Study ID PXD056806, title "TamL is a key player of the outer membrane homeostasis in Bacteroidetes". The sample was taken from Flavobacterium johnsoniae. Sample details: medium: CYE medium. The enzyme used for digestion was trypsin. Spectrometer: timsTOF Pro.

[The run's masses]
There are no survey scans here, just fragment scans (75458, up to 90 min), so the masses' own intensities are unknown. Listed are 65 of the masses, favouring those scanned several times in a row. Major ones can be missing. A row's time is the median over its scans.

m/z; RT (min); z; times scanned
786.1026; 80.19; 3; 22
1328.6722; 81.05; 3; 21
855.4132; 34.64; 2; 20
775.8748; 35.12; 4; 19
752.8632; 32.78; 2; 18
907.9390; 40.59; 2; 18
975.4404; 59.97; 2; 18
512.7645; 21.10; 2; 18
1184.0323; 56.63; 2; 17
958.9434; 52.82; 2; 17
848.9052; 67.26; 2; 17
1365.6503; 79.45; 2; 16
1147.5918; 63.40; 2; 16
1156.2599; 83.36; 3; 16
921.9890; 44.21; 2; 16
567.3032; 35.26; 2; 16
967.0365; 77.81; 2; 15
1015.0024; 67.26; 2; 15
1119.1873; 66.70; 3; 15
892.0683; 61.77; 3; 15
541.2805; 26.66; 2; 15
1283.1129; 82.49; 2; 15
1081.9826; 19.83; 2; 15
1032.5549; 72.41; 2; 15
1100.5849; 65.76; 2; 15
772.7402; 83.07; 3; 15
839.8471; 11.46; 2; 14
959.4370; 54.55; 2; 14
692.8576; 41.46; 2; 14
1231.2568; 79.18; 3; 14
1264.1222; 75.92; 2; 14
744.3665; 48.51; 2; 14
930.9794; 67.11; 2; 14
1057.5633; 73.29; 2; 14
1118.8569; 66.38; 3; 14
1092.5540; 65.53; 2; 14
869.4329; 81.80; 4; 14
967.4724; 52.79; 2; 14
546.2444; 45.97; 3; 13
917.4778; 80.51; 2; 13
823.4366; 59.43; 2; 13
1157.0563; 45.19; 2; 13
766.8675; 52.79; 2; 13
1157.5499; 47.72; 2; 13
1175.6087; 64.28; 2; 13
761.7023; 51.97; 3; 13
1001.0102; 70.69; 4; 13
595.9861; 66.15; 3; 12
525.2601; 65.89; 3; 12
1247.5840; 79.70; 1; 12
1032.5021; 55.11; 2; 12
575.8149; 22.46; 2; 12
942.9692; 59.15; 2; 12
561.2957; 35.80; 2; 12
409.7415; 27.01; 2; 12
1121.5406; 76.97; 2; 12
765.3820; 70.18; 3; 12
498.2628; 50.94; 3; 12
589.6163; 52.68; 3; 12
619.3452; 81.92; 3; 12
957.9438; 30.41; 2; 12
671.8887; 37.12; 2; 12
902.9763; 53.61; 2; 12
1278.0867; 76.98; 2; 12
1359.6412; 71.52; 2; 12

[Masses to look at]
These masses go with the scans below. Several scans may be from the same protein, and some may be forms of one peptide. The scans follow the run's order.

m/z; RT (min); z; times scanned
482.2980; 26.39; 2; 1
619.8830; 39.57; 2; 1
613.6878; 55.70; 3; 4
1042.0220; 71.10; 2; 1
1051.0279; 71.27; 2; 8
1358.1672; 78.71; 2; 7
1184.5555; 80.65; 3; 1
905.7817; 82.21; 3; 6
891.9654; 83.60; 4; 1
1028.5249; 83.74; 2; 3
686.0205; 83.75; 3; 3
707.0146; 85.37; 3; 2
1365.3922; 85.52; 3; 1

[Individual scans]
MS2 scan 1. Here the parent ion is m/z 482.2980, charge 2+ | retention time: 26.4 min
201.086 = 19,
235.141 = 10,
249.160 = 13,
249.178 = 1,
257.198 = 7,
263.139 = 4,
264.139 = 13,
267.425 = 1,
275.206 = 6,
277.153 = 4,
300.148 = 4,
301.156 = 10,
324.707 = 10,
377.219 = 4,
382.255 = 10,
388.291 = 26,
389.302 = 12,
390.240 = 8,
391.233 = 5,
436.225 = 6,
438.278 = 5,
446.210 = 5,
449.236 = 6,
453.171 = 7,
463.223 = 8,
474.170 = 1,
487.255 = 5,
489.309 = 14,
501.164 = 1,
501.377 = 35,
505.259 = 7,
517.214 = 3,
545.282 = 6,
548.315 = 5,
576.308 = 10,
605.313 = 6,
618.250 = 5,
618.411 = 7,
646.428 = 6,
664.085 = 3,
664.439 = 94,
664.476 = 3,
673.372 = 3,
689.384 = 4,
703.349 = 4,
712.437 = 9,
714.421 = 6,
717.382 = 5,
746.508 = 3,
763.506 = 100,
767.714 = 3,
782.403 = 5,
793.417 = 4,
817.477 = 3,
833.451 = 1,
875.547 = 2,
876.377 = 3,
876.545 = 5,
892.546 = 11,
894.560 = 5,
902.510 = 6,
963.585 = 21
ID: AEVYILKK - confident
Source protein: Elongation factor Tu (tuf, A5FIJ9)
Peak assignments:
201.086 b2
235.141 internal-VY-CO
249.160 internal-YI-CO
257.198 y2-H2O
263.139 internal-VY
275.206 y2
277.153 internal-YI
382.255 y6++
388.291 y3
390.240 internal-YIL
463.223 b4
489.309 internal-VYIL
501.377 y4
576.308 b5
664.439 y5
689.384 b6
763.506 y6
817.477 b7
892.546 y7
963.585 parent

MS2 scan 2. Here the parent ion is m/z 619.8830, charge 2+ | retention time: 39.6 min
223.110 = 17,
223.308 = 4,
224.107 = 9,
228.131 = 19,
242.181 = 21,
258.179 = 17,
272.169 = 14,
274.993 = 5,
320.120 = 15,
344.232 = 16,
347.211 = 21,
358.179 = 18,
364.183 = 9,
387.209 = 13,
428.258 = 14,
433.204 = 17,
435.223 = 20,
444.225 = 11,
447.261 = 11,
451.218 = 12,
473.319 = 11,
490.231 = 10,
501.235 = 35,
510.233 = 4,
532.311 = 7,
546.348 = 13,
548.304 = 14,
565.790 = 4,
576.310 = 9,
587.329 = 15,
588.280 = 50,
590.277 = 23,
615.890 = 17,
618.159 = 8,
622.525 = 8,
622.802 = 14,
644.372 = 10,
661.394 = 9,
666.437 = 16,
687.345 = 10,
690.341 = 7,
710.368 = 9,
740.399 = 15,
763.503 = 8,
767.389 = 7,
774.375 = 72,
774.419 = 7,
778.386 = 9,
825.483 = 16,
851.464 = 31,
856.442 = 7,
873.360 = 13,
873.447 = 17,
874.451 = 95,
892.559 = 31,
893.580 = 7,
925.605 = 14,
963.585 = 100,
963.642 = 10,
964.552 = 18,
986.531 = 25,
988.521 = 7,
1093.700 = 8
Compared with scan 1, the neutral mass is about 275.17 Da heavier. Shared peaks include scan 1's y6 and y7. Shifted by that mass: that scan's b5 to 851.464 (b7 here), b6 to 964.552 (b8 here).
ID: FKAEVYILKK - confident
Source protein: Elongation factor Tu (tuf, A5FIJ9)
Peak assignments:
258.179 y2-NH3
347.211 b3
546.348 y9++
763.503 y6
851.464 b7
892.559 y7
963.585 y8
964.552 b8

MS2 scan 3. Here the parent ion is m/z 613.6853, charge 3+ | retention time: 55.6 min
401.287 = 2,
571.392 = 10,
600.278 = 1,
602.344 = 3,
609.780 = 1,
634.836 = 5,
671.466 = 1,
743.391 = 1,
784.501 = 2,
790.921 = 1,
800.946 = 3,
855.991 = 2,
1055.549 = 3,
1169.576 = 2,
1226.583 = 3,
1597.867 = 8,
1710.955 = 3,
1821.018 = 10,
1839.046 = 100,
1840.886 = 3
ID: KILDRGEAGDNVGLLLR - fairly confident
Source protein: Elongation factor Tu (tuf, A5FIJ9)
Peak assignments:
401.287 y3
571.392 y5
634.836 b12++
784.501 y7
790.921 y15-NH3++
855.991 y16++
1055.549 b10
1597.867 y15
1710.955 y16
1839.046 parent

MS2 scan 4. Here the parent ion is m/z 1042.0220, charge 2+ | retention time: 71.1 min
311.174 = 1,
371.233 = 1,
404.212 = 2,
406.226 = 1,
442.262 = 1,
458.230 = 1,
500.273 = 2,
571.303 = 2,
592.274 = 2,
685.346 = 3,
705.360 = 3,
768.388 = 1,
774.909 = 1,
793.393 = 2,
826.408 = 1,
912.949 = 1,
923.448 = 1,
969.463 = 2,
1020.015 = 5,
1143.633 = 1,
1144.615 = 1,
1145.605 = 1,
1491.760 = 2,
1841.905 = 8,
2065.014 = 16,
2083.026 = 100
ID: IETGVANT(-h2o)GDPVEIIGMGAEK - doubtful; IETGVANTGD(-h2o)PVEIIGMGAEK - doubtful; IETGVANTGDPVE(-h2o)IIGMGAEK - doubtful
The doubt is over which residue is modified.
Source protein: Elongation factor Tu (tuf, A5FIJ9), if the peptide is right
Peak assignments (first sequence):
404.212 y4
500.273 b5
571.303 b6
592.274 y6
685.346 b7
705.360 y7
768.388 b8
1491.760 b15
2083.026 parent

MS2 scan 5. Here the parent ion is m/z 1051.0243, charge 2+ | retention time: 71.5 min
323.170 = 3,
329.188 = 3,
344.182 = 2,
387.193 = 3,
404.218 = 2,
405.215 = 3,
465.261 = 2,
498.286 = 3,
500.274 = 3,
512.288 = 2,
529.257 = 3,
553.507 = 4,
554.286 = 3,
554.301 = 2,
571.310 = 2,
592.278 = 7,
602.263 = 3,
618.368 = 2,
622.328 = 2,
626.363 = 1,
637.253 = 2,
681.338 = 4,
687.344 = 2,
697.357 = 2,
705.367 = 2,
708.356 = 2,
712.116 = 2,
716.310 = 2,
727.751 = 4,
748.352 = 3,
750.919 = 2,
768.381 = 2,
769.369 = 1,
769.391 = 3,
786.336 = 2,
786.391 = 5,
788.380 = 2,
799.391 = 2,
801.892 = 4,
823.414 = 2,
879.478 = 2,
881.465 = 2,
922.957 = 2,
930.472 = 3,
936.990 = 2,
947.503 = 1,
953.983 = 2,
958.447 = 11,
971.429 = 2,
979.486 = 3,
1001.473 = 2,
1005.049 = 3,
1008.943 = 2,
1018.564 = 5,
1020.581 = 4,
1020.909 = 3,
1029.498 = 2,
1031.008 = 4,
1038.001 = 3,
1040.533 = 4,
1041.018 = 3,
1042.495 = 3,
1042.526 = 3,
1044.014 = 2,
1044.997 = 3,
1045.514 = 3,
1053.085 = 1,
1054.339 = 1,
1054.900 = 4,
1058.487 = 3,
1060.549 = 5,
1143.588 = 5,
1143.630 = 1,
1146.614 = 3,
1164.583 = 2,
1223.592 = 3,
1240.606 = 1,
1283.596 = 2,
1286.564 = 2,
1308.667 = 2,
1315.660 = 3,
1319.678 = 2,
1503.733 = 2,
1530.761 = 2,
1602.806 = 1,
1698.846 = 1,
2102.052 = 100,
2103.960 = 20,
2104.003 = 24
ID: IETGVANTGDPVEIIGMGAEK - confident
Source protein: Elongation factor Tu (tuf, A5FIJ9)
Peak assignments:
329.188 y3-H2O
344.182 b3
387.193 y4-NH3
404.218 y4
500.274 b5
571.310 b6
592.278 y6
687.344 y7-H2O
705.367 y7
768.381 b8-H2O
769.369 b8-NH3
786.391 b8
930.472 y9-NH3
947.503 y9
958.447 b10
1042.526 parent-NH3++
1143.588 y11
1240.606 y12-H2O
1283.596 b13
1315.660 y13
1530.761 y15

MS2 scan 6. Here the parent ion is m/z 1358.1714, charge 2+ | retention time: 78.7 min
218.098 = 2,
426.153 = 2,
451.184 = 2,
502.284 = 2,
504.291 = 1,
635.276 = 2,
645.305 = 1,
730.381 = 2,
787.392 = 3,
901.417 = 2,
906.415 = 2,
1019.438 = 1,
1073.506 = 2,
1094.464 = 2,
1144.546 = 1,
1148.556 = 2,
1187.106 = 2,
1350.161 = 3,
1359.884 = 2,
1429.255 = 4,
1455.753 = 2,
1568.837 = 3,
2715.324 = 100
ID: NMVTGAAQMDGAILVVAATDGPMPQTR - fairly confident
Source protein: Elongation factor Tu (tuf, A5FIJ9)
Peak assignments:
218.098 a2
645.305 b7
901.417 y8
1019.438 b10
1073.506 y10
1144.546 y11
1455.753 y14
1568.837 y15
2715.324 parent

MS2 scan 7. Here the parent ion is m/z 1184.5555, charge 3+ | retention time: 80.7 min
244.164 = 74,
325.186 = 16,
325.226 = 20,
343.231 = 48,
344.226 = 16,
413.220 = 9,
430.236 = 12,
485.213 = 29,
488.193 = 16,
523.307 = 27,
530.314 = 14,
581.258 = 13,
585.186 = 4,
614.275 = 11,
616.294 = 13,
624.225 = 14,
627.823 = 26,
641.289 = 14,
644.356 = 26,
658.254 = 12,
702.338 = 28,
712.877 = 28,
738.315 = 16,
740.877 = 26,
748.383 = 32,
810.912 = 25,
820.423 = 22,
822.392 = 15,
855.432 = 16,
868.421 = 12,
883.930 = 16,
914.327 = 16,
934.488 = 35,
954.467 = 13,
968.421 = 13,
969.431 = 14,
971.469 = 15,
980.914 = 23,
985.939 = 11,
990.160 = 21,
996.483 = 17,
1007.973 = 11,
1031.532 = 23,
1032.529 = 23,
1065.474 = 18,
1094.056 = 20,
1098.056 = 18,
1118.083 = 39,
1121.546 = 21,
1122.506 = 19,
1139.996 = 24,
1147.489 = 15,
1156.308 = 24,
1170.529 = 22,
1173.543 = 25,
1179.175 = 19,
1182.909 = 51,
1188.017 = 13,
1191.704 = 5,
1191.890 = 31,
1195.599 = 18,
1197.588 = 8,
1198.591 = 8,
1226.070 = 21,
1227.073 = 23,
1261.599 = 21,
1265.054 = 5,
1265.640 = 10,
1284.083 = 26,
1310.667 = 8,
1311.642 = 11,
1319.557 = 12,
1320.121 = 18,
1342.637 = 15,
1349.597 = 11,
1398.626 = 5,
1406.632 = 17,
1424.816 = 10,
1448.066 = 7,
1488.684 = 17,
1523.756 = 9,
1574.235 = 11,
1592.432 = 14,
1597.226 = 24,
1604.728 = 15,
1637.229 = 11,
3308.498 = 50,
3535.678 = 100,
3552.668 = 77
ID: DLLSFYEYDGDN(deam)GPVVQGSALGGLNNDPNWVPK - tentative; DLLSFYEYDGDNGPVVQGSALGGLNN(deam)DPNWVPK - doubtful; DLLSFYEYDGDNGPVVQGSALGGLN(deam)NDPNWVPK - doubtful
The doubt is over which residue is modified.
Source protein: Elongation factor Tu (tuf, A5FIJ9), if the peptide is right
Peak assignments (first sequence):
244.164 y2
343.231 y3
810.912 y16-H2O++
855.432 y7
868.421 b7
883.930 y17++
1031.532 y20++
1310.667 y12
1342.637 y26++
1398.626 y27-NH3++
1488.684 y28++
1597.226 y30-NH3++
3308.498 b31

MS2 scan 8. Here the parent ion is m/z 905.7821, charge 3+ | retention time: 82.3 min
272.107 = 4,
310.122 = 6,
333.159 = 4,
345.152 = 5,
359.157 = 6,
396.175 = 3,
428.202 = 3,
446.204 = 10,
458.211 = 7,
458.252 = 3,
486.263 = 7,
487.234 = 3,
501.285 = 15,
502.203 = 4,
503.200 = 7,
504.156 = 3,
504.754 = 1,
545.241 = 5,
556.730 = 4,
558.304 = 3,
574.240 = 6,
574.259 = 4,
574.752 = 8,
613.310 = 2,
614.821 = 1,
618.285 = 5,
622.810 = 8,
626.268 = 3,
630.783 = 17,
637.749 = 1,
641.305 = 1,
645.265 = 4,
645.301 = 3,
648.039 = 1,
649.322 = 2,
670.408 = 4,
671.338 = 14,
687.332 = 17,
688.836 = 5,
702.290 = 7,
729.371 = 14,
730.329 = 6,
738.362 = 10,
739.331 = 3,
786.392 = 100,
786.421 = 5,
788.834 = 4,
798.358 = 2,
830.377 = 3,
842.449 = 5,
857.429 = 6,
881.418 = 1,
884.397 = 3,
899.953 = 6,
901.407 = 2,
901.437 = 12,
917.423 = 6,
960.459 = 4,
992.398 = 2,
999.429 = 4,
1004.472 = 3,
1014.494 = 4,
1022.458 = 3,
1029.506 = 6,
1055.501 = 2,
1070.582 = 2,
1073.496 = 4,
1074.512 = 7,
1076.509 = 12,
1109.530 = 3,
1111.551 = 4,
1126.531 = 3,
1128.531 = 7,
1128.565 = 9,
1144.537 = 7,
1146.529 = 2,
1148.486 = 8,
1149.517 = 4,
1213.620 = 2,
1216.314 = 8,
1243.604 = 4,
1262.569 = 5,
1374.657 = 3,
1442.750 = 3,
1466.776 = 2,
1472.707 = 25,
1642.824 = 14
Same neutral mass as scan 6, in a different charge state, but 4 min later. Recurring here: scan 6's b7, y8, y10 and y11.
ID: NMVTGAAQMDGAILVVAATDGPMPQTR - fairly confident
Source protein: Elongation factor Tu (tuf, A5FIJ9)
Peak assignments:
345.152 b3
359.157 internal-AATD
428.202 b4-H2O
446.204 b4
501.285 y4
574.259 b6
613.310 y12-H2O++
645.301 b7
729.371 y6
786.392 y7
884.397 y8-NH3
901.407 y8
1055.501 y10-H2O
1073.496 y10
1126.531 y11-H2O
1144.537 y11
1243.604 y12
1472.707 b15
1642.824 b17

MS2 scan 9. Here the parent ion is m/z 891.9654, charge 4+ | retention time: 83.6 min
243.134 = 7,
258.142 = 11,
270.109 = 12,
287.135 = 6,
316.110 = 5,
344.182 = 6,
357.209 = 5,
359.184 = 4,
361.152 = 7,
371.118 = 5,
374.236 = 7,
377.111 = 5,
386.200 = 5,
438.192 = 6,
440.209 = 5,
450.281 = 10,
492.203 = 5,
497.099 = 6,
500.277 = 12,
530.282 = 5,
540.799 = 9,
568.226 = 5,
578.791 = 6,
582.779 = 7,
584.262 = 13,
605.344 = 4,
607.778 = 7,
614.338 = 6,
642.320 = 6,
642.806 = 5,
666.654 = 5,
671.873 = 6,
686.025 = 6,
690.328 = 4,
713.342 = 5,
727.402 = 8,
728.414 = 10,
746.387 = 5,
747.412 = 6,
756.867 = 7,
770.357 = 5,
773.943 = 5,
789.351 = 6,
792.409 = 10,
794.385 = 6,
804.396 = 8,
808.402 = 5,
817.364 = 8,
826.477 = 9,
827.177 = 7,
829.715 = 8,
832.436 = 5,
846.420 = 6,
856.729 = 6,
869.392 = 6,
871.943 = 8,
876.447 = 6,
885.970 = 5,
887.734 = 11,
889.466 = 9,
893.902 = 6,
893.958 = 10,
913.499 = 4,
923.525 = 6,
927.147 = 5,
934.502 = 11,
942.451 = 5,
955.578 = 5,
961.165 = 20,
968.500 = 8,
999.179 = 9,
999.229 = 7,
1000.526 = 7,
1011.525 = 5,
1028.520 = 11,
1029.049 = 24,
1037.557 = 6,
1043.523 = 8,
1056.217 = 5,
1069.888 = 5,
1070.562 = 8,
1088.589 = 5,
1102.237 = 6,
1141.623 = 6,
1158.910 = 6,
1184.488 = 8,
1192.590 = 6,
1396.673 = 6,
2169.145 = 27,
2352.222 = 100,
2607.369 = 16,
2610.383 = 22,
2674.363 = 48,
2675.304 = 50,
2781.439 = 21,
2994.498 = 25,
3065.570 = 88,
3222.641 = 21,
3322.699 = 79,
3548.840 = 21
Relative to scan 5, this peptide measures about 1463.80 Da heavier. Recurring here: that scan's b3 and b5. Shifted by that mass: scan 5's y7 to 2169.145 (y20 here), y11 to 2607.369 (y24 here), y15 to 2994.498 (y28 here).
ID: IETGVANTGDPVEIIGMGAEKLTSTITGVEMFRK - fairly confident
Source protein: Elongation factor Tu (tuf, A5FIJ9)
Peak assignments:
243.134 b2
270.109 internal-GDP
287.135 internal-ANT
344.182 b3
386.200 internal-VANT
450.281 y3
500.277 b5
540.799 y9++
686.025 y19+++
792.409 y6-NH3
927.147 y26+++
934.502 y17++
1028.520 y19++
1141.623 y21++
1192.590 b24++
1396.673 b14
2169.145 y20
2607.369 y24
2994.498 y28
3065.570 y29
3322.699 y32

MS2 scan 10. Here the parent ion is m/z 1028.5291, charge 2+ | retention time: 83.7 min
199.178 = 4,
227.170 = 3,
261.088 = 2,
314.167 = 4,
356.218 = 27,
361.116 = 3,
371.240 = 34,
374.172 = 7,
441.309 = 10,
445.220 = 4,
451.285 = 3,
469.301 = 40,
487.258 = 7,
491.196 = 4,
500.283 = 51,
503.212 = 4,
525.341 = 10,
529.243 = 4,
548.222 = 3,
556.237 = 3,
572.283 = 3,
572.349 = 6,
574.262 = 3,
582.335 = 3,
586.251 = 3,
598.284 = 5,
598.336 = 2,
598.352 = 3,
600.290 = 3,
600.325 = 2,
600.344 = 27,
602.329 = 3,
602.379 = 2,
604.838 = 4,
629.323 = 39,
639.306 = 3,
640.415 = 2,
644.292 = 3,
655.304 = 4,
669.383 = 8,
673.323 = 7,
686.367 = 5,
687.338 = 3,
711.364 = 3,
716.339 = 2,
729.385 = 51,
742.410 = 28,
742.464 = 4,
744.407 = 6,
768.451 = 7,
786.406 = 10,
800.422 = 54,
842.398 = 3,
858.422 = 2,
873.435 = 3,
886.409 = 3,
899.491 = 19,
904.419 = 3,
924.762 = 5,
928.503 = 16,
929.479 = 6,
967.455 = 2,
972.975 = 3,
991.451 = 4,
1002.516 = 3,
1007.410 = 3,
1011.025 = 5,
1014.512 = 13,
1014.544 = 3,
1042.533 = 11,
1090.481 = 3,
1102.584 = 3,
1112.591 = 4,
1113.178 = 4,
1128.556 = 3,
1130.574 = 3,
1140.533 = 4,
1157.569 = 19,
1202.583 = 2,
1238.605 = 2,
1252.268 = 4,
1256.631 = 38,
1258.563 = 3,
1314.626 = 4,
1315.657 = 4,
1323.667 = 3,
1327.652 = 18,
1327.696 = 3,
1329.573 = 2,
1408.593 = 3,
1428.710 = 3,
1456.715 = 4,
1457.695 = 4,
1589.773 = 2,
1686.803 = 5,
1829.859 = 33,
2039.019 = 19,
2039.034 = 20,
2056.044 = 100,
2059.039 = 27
ID: IIELMEAVDNWIEEPVR - confident
Source protein: Elongation factor Tu (tuf, A5FIJ9)
Peak assignments:
199.178 a2
356.218 b3
371.240 y3
374.172 internal-ELM
441.309 a4
451.285 b4-H2O
469.301 b4
487.258 internal-IELM
500.283 y4
529.243 internal-DNWI
572.349 a5
582.335 b5-H2O
600.344 b5
629.323 y5
711.364 b6-H2O
729.385 b6
742.410 y6
800.422 b7
842.398 y14-NH3++
899.491 b8
928.503 y7
1014.512 b9
1042.533 y8
1128.556 b10
1140.533 y9-NH3
1157.569 y9
1238.605 y10-H2O
1256.631 y10
1314.626 b11
1327.652 y11
1456.715 y12
1829.859 y15
2056.044 parent

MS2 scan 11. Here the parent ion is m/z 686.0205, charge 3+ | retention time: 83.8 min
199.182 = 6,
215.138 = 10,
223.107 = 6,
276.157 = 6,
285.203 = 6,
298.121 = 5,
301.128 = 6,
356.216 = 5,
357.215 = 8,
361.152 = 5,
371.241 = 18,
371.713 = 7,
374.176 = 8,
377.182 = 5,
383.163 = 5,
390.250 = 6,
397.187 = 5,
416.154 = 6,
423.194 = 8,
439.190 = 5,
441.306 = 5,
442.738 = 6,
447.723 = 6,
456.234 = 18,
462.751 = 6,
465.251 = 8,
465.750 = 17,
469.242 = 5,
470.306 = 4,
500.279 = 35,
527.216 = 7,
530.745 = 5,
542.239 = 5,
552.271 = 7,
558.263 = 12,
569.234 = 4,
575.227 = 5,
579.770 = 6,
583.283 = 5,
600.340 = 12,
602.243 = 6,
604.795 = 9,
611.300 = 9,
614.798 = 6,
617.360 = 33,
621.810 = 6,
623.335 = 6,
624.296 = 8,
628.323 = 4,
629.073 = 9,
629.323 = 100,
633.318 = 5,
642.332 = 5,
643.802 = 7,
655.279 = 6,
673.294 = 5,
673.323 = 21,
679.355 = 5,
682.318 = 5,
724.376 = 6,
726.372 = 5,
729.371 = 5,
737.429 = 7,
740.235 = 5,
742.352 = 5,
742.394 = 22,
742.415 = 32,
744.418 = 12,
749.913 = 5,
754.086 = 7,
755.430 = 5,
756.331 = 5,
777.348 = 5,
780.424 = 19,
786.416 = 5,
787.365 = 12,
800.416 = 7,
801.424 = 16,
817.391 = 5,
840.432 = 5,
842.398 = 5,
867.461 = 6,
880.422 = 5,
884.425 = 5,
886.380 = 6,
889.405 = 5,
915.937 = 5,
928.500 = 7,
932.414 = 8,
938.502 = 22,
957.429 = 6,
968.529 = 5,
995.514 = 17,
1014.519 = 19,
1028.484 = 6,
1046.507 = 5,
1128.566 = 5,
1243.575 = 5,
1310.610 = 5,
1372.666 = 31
The same neutral mass as scan 10, in a different charge state and at about the same time. Recurring here: scan 10's b7, b9, b10, y3, y4, y5, y6 and y7.
ID: IIELMEAVDNWIEEPVR - confident
Source protein: Elongation factor Tu (tuf, A5FIJ9)
Peak assignments:
199.182 a2
356.216 b3
371.241 y3
371.713 y6++
374.176 internal-ELM
416.154 internal-DNW
456.234 y7-NH3++
500.279 y4
600.340 b5
629.323 y5
729.371 b6
742.415 y6
800.416 b7
842.398 y14-NH3++
928.500 y7
1014.519 b9
1128.566 b10

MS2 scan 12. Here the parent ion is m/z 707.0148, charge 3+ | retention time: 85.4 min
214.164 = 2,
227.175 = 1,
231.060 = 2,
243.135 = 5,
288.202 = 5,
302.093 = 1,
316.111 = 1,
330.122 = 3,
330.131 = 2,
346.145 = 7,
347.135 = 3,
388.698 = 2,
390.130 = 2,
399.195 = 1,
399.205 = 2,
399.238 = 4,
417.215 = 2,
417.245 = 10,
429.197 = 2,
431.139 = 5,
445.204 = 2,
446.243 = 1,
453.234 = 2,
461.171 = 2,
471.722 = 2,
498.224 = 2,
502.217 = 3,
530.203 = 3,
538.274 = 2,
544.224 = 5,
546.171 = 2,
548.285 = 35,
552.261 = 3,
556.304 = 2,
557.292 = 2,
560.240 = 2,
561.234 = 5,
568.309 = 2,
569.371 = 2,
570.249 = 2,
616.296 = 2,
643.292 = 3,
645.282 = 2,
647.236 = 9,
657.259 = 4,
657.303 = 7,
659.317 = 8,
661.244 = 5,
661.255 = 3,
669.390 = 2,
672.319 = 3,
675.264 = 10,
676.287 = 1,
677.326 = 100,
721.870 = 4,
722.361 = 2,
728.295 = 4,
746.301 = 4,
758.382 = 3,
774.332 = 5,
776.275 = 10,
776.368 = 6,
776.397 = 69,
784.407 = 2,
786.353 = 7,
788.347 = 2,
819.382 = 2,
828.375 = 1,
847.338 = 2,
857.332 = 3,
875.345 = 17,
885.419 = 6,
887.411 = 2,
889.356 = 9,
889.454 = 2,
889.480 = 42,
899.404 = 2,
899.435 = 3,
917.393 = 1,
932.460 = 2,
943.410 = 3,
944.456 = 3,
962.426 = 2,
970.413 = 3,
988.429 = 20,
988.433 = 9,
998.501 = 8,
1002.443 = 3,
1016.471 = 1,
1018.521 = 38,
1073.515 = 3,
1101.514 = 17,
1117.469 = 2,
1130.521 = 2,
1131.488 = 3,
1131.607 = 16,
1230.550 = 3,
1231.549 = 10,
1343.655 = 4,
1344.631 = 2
ID: VDMVDDAELLELVEMEIR - confident
Source protein: Elongation factor Tu (tuf, A5FIJ9)
Peak assignments:
227.175 internal-LL
231.060 internal-DD
243.135 internal-EL
288.202 y2
316.111 internal-DAE
330.131 internal-VDD
346.145 b3
388.698 y6++
390.130 internal-EME
399.238 y3-H2O
417.245 y3
429.197 internal-DAEL
431.139 internal-DDAE
461.171 internal-DMVD
548.285 y4
560.240 b5
657.259 b6-H2O
659.317 y5-H2O
675.264 b6
677.326 y5
728.295 b7-H2O
746.301 b7
758.382 y6-H2O
776.397 y6
857.332 b8-H2O
875.345 b8
889.480 y7
944.456 y16-NH3++
970.413 b9-H2O
988.429 b9
1018.521 y8
1073.515 a10
1101.514 b10
1131.607 y9
1230.550 b11

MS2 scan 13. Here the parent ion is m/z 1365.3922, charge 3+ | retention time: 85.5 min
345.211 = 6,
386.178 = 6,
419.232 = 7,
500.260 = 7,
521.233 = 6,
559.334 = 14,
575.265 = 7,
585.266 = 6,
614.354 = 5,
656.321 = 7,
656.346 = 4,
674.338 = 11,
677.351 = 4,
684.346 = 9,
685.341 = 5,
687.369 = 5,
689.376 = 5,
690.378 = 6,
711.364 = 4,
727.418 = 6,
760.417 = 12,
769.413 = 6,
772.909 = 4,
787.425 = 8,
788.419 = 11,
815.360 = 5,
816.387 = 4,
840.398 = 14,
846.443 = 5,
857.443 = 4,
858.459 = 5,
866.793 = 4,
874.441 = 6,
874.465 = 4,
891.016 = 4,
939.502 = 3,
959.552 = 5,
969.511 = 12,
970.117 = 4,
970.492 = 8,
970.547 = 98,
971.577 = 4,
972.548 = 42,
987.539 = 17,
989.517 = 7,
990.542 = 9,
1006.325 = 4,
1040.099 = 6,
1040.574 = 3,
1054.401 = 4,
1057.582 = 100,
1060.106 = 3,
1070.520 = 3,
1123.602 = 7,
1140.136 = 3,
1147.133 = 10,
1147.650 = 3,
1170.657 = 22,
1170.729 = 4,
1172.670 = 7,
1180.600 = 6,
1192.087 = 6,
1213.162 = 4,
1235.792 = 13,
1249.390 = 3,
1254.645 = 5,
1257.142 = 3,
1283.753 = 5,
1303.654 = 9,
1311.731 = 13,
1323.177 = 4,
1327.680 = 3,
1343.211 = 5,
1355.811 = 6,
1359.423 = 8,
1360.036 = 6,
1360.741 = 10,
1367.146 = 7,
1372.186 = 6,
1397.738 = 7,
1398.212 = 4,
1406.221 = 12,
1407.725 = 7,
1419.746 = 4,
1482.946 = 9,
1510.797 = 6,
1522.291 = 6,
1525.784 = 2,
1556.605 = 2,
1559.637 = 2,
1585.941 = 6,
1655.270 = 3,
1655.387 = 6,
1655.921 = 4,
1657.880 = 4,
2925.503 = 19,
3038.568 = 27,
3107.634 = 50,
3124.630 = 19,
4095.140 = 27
ID: TTDVTGVISLPAGVEMVMPGDNLTIEVALLSPIAMNVGLR - fairly confident
Source protein: Elongation factor Tu (tuf, A5FIJ9)
Peak assignments:
575.265 b6
585.266 internal-PAGVEM
656.321 b7-H2O
674.338 b7
689.376 y6
727.418 y14++
760.417 y7
769.413 b8-H2O
787.425 b8
874.441 b9
969.511 b10-H2O
970.547 y9
987.539 b10
1040.574 y10-NH3
1057.582 y10
1147.133 y22++
1170.657 y11
1283.753 y12
1311.731 b14
3107.634 y30
3124.630 b31

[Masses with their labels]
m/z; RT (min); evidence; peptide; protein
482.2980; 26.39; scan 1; AEVYILKK; tuf
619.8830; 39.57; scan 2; FKAEVYILKK; tuf
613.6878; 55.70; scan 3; KILDRGEAGDNVGLLLR; tuf
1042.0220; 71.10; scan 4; IETGVANT(-h2o)GDPVEIIGMGAEK (only a guess); tuf, if the peptide is right
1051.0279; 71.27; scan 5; IETGVANTGDPVEIIGMGAEK; tuf
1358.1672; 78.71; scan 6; NMVTGAAQMDGAILVVAATDGPMPQTR; tuf
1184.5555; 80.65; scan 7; DLLSFYEYDGDN(deam)GPVVQGSALGGLNNDPNWVPK (only a guess); tuf, if the peptide is right
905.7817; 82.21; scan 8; NMVTGAAQMDGAILVVAATDGPMPQTR; tuf
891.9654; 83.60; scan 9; IETGVANTGDPVEIIGMGAEKLTSTITGVEMFRK; tuf
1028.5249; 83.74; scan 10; IIELMEAVDNWIEEPVR; tuf
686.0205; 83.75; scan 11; IIELMEAVDNWIEEPVR; tuf
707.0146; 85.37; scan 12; VDMVDDAELLELVEMEIR; tuf
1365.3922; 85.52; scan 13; TTDVTGVISLPAGVEMVMPGDNLTIEVALLSPIAMNVGLR; tuf

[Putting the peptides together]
- Scans 1, 2, 3, 5, 6, 8, 9, 10, 11, 12 and 13: 9 peptides of Elongation factor Tu (tuf, A5FIJ9). These scans cover residues 91-117, 138-155, 189-205, 232-281, 306-315 and 336-375 of its 395 residues. Scans 4 and 7 may belong here too.